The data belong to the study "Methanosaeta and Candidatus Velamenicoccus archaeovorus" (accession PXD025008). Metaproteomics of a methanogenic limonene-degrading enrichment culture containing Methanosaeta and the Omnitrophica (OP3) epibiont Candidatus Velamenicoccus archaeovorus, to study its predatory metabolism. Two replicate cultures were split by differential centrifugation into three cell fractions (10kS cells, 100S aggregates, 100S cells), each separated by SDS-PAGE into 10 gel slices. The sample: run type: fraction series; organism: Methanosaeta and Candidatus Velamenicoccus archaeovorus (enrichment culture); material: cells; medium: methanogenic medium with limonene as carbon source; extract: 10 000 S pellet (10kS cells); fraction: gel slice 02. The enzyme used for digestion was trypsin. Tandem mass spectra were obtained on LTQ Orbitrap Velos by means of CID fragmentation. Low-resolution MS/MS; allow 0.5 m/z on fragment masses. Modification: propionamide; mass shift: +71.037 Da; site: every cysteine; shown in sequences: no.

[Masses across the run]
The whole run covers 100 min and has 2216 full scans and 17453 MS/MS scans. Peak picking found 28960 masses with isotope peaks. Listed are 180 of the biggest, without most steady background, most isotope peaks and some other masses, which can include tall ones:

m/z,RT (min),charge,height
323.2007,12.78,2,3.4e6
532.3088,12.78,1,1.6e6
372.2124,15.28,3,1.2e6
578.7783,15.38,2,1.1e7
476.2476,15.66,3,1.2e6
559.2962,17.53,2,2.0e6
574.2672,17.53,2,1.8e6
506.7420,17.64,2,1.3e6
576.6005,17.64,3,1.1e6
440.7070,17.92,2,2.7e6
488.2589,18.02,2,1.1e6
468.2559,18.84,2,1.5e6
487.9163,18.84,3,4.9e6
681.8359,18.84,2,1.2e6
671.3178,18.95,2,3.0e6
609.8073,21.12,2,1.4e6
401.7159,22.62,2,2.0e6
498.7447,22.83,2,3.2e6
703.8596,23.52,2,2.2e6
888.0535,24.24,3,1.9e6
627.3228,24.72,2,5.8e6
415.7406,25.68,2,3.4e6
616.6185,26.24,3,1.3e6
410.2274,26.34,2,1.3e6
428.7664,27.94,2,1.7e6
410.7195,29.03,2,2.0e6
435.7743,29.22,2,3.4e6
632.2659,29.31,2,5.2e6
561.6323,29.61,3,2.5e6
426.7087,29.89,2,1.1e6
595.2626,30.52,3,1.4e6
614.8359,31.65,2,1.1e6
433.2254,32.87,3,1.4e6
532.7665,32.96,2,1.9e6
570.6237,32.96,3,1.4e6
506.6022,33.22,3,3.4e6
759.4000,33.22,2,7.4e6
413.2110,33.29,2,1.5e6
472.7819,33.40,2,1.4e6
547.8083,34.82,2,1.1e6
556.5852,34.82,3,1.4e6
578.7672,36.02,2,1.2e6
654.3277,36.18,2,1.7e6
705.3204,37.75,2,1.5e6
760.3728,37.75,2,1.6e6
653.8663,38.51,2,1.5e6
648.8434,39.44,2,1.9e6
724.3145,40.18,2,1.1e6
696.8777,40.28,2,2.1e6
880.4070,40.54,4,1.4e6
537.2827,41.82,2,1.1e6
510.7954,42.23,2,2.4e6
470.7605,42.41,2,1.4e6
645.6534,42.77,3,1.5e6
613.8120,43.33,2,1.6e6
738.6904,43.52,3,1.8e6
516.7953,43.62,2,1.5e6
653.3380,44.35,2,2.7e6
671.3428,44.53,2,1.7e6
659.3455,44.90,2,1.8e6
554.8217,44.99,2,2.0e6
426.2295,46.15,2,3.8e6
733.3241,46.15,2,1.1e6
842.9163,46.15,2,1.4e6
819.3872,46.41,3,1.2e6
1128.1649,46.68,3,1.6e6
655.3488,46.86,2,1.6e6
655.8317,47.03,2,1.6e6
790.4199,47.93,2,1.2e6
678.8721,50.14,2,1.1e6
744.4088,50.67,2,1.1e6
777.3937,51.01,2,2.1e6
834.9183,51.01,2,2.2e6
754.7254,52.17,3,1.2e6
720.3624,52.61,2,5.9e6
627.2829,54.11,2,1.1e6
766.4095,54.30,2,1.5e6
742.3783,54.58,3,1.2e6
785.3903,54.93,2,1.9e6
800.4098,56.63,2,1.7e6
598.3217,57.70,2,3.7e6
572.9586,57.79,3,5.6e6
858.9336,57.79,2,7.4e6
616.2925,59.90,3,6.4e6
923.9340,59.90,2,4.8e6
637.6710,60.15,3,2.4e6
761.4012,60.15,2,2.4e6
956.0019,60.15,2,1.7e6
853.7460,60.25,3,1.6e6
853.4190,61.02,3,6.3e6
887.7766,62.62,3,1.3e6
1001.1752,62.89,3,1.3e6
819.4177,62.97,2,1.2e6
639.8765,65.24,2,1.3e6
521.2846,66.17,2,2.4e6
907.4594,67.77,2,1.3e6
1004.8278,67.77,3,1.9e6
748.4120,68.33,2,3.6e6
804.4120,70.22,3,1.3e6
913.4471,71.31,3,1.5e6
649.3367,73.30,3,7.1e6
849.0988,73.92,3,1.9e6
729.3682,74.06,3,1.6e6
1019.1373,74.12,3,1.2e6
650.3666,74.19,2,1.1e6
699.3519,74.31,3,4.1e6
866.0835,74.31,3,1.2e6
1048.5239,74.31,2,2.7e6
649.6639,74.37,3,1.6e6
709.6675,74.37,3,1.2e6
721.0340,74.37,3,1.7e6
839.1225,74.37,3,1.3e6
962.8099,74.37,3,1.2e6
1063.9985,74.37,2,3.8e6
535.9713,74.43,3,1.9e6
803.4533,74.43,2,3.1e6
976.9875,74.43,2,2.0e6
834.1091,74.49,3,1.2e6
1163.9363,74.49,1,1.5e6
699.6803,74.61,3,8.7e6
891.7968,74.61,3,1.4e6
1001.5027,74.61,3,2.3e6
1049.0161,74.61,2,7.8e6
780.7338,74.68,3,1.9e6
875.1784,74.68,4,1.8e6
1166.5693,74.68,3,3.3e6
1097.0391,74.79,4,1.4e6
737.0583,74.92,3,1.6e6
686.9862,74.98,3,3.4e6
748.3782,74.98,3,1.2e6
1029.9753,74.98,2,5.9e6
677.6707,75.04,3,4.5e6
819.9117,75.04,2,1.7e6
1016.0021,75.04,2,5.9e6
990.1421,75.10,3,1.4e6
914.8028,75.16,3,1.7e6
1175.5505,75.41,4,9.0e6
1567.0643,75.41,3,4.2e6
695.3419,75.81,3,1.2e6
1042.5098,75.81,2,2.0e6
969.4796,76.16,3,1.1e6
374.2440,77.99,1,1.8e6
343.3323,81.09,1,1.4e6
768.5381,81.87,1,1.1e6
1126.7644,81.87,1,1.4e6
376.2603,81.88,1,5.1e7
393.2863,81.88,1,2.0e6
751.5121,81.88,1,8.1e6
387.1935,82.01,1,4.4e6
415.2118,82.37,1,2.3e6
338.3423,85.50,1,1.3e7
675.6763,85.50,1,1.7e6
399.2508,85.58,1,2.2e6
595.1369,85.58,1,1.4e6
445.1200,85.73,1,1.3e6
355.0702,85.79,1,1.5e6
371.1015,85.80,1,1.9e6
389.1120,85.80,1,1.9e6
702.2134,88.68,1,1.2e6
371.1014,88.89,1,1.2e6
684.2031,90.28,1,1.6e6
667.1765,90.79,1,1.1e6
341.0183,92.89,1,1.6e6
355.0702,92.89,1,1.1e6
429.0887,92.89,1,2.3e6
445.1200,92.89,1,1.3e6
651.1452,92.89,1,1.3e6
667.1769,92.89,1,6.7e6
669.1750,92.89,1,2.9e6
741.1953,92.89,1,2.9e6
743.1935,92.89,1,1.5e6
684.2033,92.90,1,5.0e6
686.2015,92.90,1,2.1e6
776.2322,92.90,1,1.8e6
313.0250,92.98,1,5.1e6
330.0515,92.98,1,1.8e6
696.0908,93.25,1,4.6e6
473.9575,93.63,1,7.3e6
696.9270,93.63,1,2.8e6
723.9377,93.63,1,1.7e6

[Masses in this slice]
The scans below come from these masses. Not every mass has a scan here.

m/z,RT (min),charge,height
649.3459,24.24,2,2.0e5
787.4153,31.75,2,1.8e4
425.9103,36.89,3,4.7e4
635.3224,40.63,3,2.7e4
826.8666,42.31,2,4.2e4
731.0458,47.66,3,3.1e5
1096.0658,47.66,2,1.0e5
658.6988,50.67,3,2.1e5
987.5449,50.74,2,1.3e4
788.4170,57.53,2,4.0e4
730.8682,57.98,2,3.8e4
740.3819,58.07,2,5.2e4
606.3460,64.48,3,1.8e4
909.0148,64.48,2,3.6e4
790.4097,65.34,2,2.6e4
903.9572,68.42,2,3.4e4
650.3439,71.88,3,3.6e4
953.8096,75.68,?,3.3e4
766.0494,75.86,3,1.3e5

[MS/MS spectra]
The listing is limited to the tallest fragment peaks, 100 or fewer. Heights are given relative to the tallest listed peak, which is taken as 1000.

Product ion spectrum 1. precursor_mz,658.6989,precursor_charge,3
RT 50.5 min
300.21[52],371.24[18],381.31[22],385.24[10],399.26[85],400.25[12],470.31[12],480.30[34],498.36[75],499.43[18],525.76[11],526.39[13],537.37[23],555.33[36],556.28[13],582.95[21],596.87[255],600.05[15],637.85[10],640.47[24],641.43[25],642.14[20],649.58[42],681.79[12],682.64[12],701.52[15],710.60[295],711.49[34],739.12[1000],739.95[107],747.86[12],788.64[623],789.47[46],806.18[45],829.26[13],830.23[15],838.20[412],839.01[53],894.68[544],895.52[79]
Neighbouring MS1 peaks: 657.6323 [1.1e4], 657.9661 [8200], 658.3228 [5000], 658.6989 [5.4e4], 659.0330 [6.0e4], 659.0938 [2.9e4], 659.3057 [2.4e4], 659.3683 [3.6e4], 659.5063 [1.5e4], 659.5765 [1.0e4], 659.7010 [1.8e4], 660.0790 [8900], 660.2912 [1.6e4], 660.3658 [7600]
Ranked matches:
- SVIVVGPELNLHQCGLPK, 90%
Peak assignments: 739.12: y13++ | 788.64: y14++ | 894.68: y16++ | 838.20: y15++ | 710.60: y12++ | 596.87: y16+++ | 399.26: b4 | 498.36: b5 | 300.21: b3 | 555.33: b6 | 480.30: b5-H2O | 537.37: b6-H2O | 381.31: b4-H2O | 499.43: b5 isotope | 556.28: b6 isotope | 400.25: b4 isotope

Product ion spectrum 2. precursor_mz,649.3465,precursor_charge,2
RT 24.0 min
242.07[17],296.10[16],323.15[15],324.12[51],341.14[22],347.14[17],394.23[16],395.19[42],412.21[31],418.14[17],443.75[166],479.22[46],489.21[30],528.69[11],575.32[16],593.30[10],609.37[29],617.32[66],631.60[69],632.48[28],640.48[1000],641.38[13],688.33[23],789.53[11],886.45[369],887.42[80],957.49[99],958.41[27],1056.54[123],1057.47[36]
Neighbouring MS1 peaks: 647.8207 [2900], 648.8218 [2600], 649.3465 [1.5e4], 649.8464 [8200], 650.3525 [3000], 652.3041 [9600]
Ranked matches:
- QIVAPTAGAAAGDR, 99%
Peak assignments: 640.48: precursor-H2O++ | 886.45: y10 | 443.75: y10++ | 1056.54: y12 | 957.49: y11 | 887.42: y10 isotope | 617.32: y7 | 324.12: b3-NH3 | 479.22: y11++ | 1057.47: y12 isotope | 412.21: b4 | 489.21: y5 | 958.41: y11 isotope | 688.33: y8 | 341.14: b3 | 347.14: y3 | 418.14: y4 | 394.23: b4-H2O | 323.15: b3-H2O | 593.30: b6-NH3

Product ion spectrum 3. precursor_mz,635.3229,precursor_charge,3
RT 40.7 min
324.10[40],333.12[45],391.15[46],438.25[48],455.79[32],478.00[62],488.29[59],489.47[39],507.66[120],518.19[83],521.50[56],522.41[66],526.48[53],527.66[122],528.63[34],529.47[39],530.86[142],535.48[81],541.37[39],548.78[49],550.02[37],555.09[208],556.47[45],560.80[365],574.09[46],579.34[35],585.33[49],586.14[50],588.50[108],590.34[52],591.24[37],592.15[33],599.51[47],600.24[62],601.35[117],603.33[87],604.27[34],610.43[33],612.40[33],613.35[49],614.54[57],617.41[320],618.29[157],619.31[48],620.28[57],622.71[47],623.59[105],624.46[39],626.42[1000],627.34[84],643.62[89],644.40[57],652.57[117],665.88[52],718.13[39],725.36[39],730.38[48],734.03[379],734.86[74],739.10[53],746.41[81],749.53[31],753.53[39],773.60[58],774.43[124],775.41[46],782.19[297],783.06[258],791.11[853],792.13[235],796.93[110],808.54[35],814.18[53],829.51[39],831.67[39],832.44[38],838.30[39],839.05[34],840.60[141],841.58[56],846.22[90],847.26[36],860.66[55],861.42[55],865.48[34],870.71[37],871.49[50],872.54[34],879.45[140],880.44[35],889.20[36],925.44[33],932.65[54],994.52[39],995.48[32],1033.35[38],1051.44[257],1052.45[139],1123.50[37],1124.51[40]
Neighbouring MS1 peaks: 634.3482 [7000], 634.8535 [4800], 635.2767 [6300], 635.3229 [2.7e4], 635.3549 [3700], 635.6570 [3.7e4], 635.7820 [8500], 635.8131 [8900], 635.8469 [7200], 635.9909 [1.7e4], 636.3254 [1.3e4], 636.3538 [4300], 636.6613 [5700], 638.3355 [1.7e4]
Ranked matches:
- [-17.0265]-QIVNYQDKWEENKVK, 99%
Peak assignments: 791.11: y12++ | 734.03: y11++ | 560.80: y13+++ | 617.41: y5 | 618.29: y5 isotope | 530.86: y8++ | 840.60: y13++ | 879.45: b14++ | 527.66: y12+++ | 601.35: b5 | 652.57: y10++ | 588.50: y9++ | 746.41: y6 | 488.29: y4 | 438.25: b4 | 324.10: b3

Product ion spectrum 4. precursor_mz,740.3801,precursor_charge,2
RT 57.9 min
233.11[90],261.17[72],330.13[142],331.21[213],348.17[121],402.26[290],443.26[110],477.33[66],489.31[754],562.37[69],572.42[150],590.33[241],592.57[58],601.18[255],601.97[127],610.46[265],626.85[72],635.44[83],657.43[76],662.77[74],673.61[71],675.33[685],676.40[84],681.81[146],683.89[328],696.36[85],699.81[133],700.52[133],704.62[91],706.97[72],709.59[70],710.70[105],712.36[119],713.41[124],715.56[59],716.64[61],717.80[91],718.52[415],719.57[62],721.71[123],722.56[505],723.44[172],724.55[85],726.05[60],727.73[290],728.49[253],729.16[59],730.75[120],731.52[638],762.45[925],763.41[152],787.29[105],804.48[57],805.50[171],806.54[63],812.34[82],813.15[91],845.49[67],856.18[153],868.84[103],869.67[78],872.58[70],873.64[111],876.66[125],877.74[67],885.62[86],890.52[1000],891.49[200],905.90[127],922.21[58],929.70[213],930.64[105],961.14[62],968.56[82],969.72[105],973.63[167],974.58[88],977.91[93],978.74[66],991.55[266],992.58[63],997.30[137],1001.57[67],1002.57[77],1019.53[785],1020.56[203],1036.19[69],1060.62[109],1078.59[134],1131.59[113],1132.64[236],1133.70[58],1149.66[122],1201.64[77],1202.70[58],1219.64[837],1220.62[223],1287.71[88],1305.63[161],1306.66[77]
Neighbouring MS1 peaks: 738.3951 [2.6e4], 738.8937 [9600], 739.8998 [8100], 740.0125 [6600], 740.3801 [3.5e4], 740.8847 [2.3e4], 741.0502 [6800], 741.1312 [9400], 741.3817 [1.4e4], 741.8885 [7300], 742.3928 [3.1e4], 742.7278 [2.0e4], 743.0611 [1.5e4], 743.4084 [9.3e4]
Ranked matches:
- IFSLEQSWSAGVR, 99%
Peak assignments: 890.52: y8 | 762.45: y7 | 1219.64: y11 | 1019.53: y9 | 489.31: y5 | 675.33: y6 | 731.52: precursor-H2O++ | 718.52: b6 | 683.89: y12++ | 402.26: y4 | 991.55: b8 | 610.46: y11++ | 590.33: b5 | 1132.64: y10 | 1220.62: y11 isotope | 331.21: y3 | 1020.56: y9 isotope | 891.49: y8 isotope | 805.50: b7 | 1305.63: b12 | 763.41: y7 isotope | 572.42: b5-H2O | 330.13: b3-H2O | 1078.59: b9 | 1149.66: b10 | 348.17: b3 | 1131.59: b10-H2O | 443.26: b4-H2O | 1060.62: b9-H2O | 233.11: a2 | 1287.71: b12-H2O | 676.40: y6 isotope | 1201.64: y11-H2O | 1306.66: b12 isotope | 1002.57: y9-NH3 | 657.43: y6-H2O | 261.17: b2 | 872.58: y8-H2O | 562.37: a5 | 1001.57: y9-H2O | 992.58: b8 isotope | 806.54: b7 isotope | 719.57: b6 isotope | 1133.70: y10 isotope

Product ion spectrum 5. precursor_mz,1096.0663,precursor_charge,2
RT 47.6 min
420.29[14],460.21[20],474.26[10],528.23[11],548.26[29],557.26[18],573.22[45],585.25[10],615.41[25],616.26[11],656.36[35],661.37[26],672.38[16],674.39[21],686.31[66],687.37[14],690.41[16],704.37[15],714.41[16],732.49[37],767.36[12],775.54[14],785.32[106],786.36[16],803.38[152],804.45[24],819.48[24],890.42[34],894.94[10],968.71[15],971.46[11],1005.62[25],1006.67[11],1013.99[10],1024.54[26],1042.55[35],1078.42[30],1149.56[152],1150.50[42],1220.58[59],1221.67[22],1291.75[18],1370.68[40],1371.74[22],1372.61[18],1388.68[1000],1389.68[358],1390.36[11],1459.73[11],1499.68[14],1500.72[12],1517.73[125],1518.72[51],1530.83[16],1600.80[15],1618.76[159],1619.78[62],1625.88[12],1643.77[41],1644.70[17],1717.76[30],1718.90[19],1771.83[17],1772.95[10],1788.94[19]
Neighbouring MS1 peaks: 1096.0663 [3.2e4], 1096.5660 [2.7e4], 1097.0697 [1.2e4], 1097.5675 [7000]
Ranked matches:
- LAAFAVTEPAAGSDASAIQTTAK, 99%
Peak assignments: 1388.68: y15 | 1389.68: y15 isotope | 1618.76: y17 | 803.38: b8 | 1149.56: y12 | 1517.73: y16 | 785.32: b8-H2O | 1619.78: y17 isotope | 1220.58: y13 | 1518.72: y16 isotope | 573.22: b6 | 1150.50: y12 isotope | 1643.77: b18 | 1370.68: y15-H2O | 732.49: y7 | 1042.55: b11 | 656.36: b7-H2O | 890.42: y9 | 1717.76: y18 | 548.26: y5 | 661.37: y6 | 1024.54: b11-H2O | 1005.62: y10 | 819.48: y8 | 804.45: b8 isotope | 1221.67: y13 isotope | 674.39: b7 | 1718.90: y18 isotope | 1644.70: b18 isotope | 786.36: b8-H2O isotope | 1006.67: y10 isotope

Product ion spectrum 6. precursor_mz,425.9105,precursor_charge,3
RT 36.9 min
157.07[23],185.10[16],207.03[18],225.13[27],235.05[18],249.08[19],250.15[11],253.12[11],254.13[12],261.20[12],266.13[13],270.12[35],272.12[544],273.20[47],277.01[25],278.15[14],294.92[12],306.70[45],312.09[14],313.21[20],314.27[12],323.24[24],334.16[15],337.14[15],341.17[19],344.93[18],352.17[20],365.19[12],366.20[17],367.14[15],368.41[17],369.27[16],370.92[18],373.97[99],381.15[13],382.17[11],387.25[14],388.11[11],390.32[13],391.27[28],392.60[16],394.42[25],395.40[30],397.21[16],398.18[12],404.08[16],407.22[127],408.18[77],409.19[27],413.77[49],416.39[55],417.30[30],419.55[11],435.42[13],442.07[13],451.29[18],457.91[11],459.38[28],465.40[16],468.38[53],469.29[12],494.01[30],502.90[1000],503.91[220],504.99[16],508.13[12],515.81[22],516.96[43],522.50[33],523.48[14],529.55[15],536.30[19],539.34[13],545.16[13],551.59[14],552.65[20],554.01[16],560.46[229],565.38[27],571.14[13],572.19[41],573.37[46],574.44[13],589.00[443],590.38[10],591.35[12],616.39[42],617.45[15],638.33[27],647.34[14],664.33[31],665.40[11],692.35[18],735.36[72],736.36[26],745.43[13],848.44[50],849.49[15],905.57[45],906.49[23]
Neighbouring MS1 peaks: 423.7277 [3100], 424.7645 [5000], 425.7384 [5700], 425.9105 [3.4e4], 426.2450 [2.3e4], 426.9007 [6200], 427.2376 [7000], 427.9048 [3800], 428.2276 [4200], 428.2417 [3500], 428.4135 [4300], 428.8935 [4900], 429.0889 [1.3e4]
Ranked matches:
- VGLAQALVHDPR, 99%
Peak assignments: 502.90: b10++ | 272.12: y2 | 589.00: y11++ | 560.46: y10++ | 373.97: y10+++ | 468.38: y8++ | 323.24: b4-H2O

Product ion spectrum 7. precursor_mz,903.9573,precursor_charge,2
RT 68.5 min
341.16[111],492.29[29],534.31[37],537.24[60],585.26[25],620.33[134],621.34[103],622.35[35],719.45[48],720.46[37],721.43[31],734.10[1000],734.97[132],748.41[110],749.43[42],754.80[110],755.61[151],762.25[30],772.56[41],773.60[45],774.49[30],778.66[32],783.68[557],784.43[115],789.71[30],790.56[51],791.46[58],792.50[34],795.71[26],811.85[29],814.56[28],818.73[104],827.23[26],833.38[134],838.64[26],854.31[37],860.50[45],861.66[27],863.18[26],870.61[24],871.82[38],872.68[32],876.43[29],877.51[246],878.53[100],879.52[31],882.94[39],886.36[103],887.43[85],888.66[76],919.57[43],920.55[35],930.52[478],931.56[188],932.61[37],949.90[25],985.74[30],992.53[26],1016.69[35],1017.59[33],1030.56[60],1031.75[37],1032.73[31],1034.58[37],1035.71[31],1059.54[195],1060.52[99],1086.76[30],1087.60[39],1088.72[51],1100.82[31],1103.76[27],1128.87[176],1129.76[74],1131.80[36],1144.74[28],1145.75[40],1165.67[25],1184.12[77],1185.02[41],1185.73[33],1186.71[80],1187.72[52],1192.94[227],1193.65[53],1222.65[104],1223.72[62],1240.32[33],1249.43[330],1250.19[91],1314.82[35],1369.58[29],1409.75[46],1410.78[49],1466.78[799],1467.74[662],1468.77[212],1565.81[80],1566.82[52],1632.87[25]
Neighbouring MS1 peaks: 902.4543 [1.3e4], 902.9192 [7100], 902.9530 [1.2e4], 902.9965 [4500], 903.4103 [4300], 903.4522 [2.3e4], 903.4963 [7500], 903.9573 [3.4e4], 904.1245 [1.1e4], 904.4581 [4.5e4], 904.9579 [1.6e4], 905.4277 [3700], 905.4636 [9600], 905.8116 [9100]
Ranked matches:
- LQVPFYEPGLEEMVR, 99%
Peak assignments: 734.10: y12++ | 1466.78: y12 | 1467.74: y12 isotope | 783.68: y13++ | 930.52: y8 | 877.51: b7 | 1059.54: y9 | 931.56: y8 isotope | 833.38: y7 | 341.16: b3 | 748.41: b6 | 1222.65: y10 | 878.53: b7 isotope | 1060.52: y9 isotope | 1565.81: y13 | 1223.72: y10 isotope | 1566.82: y13 isotope | 860.50: b7-NH3 | 749.43: b6 isotope | 534.31: y4 | 1144.74: b10 | 861.66: b7-NH3 isotope | 1632.87: b14

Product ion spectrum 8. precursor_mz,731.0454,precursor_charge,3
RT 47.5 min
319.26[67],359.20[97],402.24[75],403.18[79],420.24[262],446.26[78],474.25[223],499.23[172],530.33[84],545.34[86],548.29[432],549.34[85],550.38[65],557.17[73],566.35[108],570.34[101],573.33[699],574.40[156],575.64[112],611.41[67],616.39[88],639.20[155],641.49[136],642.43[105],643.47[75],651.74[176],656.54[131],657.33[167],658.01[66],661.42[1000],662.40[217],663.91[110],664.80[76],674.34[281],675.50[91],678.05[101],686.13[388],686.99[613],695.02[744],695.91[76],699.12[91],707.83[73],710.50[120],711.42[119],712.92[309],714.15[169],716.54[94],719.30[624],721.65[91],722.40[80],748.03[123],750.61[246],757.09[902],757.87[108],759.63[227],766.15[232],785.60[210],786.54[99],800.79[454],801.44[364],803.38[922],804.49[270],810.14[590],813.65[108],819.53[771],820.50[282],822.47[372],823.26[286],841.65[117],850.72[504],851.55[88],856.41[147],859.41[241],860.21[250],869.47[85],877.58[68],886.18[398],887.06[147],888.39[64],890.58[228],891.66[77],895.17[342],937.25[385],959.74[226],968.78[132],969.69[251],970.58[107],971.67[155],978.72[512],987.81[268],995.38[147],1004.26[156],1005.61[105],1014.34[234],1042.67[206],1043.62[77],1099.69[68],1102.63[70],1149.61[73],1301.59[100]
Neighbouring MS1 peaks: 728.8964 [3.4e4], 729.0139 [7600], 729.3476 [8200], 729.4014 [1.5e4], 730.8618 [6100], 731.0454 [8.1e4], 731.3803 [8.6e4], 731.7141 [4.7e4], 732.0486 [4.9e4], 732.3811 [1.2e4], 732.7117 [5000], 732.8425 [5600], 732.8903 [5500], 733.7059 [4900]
The same neutral mass as scan 5, in a different charge state and at about the same time. The peaks in common include scan 5's b7, b8, y5, y6, y8, y9, y10 and y12.
Ranked matches:
- LAAFAVTEPAAGSDASAIQTTAK, 99%
Peak assignments: 661.42: y6 | 803.38: b8 | 757.09: b17-H2O++ | 819.53: y8 | 695.02: y15++ | 573.33: b6 | 686.99: b15++ | 810.14: y17++ | 978.72: b21-H2O++ | 548.29: y5 | 937.25: b20++ | 822.47: b18++ | 895.17: y19++ | 820.50: y8 isotope | 674.34: b7 | 804.49: b8 isotope | 420.24: y4 | 859.41: y18++ | 766.15: b17++ | 890.58: y9 | 759.63: y16++ | 474.25: b5 | 662.40: y6 isotope | 1004.26: y21++ | 574.40: b6 isotope | 968.78: y20++ | 1005.61: y10 | 1301.59: b14 | 675.50: b7 isotope | 545.34: a6 | 549.34: y5 isotope | 891.66: y9 isotope | 1149.61: y12 | 877.58: b19-H2O++ | 1099.69: b12 | 319.26: y3

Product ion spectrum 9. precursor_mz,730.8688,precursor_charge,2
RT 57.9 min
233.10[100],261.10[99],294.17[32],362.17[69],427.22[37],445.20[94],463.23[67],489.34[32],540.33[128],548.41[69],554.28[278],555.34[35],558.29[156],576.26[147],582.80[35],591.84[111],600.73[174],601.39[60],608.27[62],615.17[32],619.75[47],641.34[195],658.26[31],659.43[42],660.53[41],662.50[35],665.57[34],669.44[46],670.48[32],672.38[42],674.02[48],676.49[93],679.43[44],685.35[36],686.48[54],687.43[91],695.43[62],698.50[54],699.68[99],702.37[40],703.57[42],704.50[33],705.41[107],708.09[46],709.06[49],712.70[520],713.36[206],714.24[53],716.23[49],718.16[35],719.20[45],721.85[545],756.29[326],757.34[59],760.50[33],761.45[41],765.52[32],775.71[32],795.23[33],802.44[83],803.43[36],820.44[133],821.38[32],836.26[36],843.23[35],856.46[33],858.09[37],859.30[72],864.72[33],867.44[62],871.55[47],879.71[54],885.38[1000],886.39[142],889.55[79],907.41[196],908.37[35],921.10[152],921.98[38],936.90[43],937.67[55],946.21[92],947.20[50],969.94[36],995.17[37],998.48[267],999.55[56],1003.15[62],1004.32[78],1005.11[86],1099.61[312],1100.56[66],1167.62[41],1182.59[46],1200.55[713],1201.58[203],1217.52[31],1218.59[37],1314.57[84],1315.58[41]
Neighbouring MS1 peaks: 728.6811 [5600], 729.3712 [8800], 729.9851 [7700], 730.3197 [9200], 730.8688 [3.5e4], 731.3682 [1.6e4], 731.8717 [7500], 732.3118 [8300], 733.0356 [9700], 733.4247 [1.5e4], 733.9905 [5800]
Ranked matches:
- FITTLEDSPYFK, 99%
Peak assignments: 885.38: y7 | 1200.55: y10 | 721.85: precursor-H2O++ | 756.29: y6 | 1099.61: y9 | 554.28: y4 | 998.48: y8 | 1201.58: y10 isotope | 907.41: b8 | 641.34: y5 | 600.73: y10++ | 558.29: b5-H2O | 576.26: b5 | 886.39: y7 isotope | 820.44: b7 | 591.84: y10-H2O++ | 705.41: b6 | 233.10: a2 | 261.10: b2 | 445.20: b4-H2O | 687.43: b6-H2O | 1314.57: b11 | 802.44: b7-H2O | 362.17: b3 | 548.41: a5 | 463.23: b4 | 1100.56: y9 isotope | 867.44: y7-H2O | 757.34: y6 isotope | 999.55: y8 isotope | 1182.59: y10-H2O | 1167.62: b10 | 1315.58: b11 isotope | 803.43: b7-H2O isotope | 908.37: b8 isotope | 555.34: y4 isotope | 294.17: y2 | 821.38: b7 isotope

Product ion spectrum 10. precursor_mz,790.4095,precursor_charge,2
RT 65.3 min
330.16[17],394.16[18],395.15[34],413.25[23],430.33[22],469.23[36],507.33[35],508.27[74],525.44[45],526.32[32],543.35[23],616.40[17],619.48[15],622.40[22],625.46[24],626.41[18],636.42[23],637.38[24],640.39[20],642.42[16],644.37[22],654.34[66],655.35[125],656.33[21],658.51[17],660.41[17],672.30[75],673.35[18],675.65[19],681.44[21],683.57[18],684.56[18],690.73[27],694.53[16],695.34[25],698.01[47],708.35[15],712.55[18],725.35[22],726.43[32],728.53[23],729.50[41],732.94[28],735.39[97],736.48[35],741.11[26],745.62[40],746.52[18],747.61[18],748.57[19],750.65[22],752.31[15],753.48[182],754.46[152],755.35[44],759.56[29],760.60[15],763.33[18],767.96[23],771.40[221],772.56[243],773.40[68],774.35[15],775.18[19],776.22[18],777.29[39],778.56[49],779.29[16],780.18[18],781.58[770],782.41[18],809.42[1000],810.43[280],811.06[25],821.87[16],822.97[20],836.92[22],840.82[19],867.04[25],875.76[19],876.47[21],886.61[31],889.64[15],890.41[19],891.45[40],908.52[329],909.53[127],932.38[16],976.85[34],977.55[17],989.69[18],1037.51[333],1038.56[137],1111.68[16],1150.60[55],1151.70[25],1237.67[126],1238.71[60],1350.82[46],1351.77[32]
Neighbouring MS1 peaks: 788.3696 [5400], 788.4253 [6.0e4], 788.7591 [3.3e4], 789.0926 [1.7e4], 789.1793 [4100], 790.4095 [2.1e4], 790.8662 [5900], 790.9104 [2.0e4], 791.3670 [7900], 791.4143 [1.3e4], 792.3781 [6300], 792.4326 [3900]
Ranked matches:
- QTISLEVPNEFFR, 99%
Peak assignments: 809.42: y6 | 781.58: precursor-H2O++ | 1037.51: y8 | 908.52: y7 | 810.43: y6 isotope | 771.40: b7 | 753.48: b7-H2O | 1038.56: y8 isotope | 909.53: y7 isotope | 1237.67: y10 | 655.35: b6-NH3 | 672.30: b6 | 654.34: b6-H2O | 1238.71: y10 isotope | 1150.60: y9 | 1350.82: y11 | 525.44: b5-H2O | 891.45: y7-NH3 | 469.23: y3 | 726.43: y12++ | 1351.77: y11 isotope | 1151.70: y9 isotope | 695.34: y5-NH3 | 543.35: b5 | 413.25: b4-NH3 | 430.33: b4 | 644.37: a6 | 656.33: b6-NH3 isotope | 673.35: b6 isotope

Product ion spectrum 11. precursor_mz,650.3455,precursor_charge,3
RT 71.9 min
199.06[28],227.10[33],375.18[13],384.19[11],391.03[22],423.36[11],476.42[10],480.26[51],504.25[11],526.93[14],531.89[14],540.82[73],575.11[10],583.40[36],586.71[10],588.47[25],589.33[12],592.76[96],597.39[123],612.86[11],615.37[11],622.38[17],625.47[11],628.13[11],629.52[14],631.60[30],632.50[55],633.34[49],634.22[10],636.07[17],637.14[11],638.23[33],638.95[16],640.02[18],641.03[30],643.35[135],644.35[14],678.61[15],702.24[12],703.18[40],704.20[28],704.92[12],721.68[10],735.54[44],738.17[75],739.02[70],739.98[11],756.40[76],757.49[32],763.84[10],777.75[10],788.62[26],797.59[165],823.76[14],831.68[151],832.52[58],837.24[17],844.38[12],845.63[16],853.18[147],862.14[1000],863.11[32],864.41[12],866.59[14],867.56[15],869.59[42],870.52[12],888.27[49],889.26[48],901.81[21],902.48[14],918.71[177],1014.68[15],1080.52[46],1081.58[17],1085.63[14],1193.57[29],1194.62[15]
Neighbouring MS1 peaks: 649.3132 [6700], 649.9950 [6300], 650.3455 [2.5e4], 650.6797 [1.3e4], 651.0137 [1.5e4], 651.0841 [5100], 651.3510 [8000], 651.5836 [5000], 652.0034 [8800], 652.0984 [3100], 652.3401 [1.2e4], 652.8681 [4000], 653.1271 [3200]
Ranked matches:
- ILEWNHASELLYGYLK, 99%
Peak assignments: 862.14: y14++ | 918.71: y15++ | 797.59: y13++ | 853.18: y14-H2O++ | 643.35: y5 | 597.39: b10++ | 756.40: y6 | 540.82: b9++ | 480.26: y4 | 1080.52: b9 | 735.54: b12++ | 869.59: y7 | 227.10: b2 | 757.49: y6 isotope | 1193.57: b10 | 588.47: b10-H2O++ | 1081.58: b9 isotope | 1194.62: b10 isotope | 644.35: y5 isotope | 870.52: y7 isotope

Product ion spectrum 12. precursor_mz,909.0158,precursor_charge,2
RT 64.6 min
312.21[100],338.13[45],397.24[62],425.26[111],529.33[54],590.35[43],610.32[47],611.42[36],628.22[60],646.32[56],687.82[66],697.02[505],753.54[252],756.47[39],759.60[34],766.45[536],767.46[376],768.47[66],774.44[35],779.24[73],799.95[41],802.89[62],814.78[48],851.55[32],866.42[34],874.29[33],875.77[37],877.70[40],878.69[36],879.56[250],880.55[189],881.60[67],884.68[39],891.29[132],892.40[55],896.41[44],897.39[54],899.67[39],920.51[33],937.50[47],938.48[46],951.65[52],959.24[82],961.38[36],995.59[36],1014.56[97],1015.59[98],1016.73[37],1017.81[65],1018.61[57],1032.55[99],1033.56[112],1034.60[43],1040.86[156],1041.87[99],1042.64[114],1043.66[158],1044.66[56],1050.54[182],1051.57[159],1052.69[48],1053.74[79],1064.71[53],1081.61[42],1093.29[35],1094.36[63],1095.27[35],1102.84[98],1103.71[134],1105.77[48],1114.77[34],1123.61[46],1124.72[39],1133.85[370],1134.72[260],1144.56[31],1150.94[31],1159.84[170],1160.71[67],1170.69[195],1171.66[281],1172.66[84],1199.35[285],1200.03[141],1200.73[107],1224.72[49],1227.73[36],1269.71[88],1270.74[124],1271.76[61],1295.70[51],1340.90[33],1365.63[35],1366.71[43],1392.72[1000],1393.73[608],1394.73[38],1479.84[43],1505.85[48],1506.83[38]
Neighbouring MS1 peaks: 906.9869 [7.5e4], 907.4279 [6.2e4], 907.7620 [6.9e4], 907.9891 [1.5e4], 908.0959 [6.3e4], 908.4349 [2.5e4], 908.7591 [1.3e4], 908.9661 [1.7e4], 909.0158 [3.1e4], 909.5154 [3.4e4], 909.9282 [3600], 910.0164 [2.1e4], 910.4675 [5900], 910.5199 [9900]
Ranked matches:
- LVVIPATQEIYLQAMK, 99%
Peak assignments: 1392.72: y12 | 1393.73: y12 isotope | 697.02: y12++ | 753.54: y6 or y13++ | 425.26: b4 | 312.21: b3 | 397.24: a4 | 1064.71: b10 | 951.65: b9 | 1295.70: y11 | 1224.72: y10 | 1505.85: y13 | 1123.61: y9 | 590.35: y5 | 1124.72: y9 isotope | 1506.83: y13 isotope | 995.59: y8 | 1227.73: b11 | 866.42: y7 | 1340.90: b12

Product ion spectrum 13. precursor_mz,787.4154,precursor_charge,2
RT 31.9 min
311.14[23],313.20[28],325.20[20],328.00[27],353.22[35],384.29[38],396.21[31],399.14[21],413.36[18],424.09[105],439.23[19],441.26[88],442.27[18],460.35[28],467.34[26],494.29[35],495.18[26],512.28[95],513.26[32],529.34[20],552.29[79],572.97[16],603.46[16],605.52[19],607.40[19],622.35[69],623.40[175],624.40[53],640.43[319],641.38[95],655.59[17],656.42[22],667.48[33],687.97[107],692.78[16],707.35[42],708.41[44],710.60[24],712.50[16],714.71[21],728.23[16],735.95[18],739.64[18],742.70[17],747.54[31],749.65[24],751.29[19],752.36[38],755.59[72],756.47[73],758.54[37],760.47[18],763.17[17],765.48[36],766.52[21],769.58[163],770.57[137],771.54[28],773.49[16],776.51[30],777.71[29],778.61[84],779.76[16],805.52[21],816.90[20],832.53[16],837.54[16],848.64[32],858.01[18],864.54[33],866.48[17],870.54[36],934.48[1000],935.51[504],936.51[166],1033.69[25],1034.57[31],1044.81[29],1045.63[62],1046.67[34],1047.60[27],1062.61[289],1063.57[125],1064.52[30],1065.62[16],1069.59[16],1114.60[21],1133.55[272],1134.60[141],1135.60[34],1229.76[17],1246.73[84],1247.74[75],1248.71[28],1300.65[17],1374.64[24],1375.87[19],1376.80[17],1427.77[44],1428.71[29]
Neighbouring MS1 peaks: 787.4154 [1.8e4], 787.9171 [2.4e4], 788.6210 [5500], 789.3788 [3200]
Ranked matches:
- AQGALAQPETM[+15.9949]TLVK, 99%
Peak assignments: 934.48: y8 | 935.51: y8 isotope | 640.43: b7 | 1062.61: y9 | 1133.55: y10 | 623.40: b7-NH3 | 1134.60: y10 isotope | 1063.57: y9 isotope | 687.97: y13++ | 424.09: b5-NH3 | 641.38: b7 isotope | 512.28: b6 | 441.26: b5 | 778.61: precursor-H2O++ | 1246.73: y11 | 1247.74: y11 isotope | 622.35: b7-H2O | 1045.63: y9-NH3 | 624.40: b7-NH3 isotope | 708.41: y6 | 1427.77: b14 | 494.29: b6-H2O | 1046.67: y9-NH3 isotope | 513.26: b6 isotope | 1428.71: b14 isotope | 460.35: y4 | 311.14: b4-NH3 | 1114.60: b11 | 607.40: y5 | 866.48: b9

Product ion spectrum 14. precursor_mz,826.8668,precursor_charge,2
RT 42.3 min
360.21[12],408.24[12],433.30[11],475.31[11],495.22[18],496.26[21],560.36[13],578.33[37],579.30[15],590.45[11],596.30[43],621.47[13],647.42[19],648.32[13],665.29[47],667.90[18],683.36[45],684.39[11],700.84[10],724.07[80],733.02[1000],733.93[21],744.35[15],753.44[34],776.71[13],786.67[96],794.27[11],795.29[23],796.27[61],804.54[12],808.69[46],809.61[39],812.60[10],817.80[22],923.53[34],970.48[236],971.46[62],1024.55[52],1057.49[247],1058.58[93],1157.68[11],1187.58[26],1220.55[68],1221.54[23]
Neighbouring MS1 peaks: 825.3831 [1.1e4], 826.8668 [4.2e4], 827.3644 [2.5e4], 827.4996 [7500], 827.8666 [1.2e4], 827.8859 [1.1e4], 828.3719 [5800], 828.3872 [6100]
Ranked matches:
- TSPFYSPETM[+15.9949]SSFR, 99%
Peak assignments: 733.02: y12++ | 1057.49: y9 | 970.48: y8 | 1058.58: y9 isotope | 724.07: y12-H2O++ | 1220.55: y10 | 971.46: y8 isotope | 665.29: b6-H2O | 683.36: b6 | 596.30: b5 | 578.33: b5-H2O | 1221.54: y10 isotope | 817.80: precursor-H2O++ | 496.26: y4 | 744.35: y6 | 579.30: b5-H2O isotope | 684.39: b6 isotope

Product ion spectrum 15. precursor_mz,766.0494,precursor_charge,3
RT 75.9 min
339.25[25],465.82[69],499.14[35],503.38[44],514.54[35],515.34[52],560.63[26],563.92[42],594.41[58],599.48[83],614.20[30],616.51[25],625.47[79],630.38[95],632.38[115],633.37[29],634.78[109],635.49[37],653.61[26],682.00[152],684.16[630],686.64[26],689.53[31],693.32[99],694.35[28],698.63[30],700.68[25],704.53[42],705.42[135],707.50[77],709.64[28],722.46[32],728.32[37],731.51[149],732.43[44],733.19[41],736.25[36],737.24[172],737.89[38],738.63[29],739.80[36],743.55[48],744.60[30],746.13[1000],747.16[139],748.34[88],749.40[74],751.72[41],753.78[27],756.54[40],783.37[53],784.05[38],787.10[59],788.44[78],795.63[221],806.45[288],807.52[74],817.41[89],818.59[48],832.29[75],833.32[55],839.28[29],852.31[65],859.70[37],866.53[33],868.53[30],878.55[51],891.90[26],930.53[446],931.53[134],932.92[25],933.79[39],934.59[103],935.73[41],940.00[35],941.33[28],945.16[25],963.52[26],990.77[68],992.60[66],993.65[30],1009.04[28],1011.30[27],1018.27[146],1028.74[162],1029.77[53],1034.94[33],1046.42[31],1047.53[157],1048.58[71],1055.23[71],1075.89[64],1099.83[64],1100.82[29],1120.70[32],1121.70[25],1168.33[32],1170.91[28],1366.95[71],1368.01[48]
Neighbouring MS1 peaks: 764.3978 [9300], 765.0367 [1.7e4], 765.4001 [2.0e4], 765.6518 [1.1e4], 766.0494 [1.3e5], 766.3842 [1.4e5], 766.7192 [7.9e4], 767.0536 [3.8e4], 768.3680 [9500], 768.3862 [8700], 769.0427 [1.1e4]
Ranked matches:
- IDDSYLVQIEQNFVEQLDK, 99%
Peak assignments: 746.13: y12++ | 806.45: b7 | 795.63: y13++ | 737.24: y12-H2O++ | 1047.53: b9 | 682.00: y11++ | 731.51: y6 | 1018.27: b17++ | 632.38: y5 | 934.59: b8 | 707.50: b6 | 807.52: b7 isotope | 1048.58: b9 isotope | 992.60: y8 | 594.41: b5 | 878.55: y7 | 732.43: y6 isotope | 503.38: y4 | 935.73: b8 isotope | 1120.70: y9 | 993.65: y8 isotope | 633.37: y5 isotope | 1121.70: y9 isotope

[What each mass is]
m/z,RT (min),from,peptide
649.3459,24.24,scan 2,QIVAPTAGAAAGDR
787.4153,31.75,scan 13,AQGALAQPETM[+15.9949]TLVK
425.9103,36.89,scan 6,VGLAQALVHDPR
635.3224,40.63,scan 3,[-17.0265]-QIVNYQDKWEENKVK
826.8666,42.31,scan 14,TSPFYSPETM[+15.9949]SSFR
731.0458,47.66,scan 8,LAAFAVTEPAAGSDASAIQTTAK
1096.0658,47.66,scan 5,LAAFAVTEPAAGSDASAIQTTAK
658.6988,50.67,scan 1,SVIVVGPELNLHQCGLPK
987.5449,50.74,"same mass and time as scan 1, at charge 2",SVIVVGPELNLHQCGLPK
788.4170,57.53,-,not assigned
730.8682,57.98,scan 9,FITTLEDSPYFK
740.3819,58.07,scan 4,IFSLEQSWSAGVR
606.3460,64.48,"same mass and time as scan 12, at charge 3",LVVIPATQEIYLQAMK
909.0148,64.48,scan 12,LVVIPATQEIYLQAMK
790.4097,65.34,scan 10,QTISLEVPNEFFR
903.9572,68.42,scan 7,LQVPFYEPGLEEMVR
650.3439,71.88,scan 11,ILEWNHASELLYGYLK
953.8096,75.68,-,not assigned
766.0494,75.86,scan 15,IDDSYLVQIEQNFVEQLDK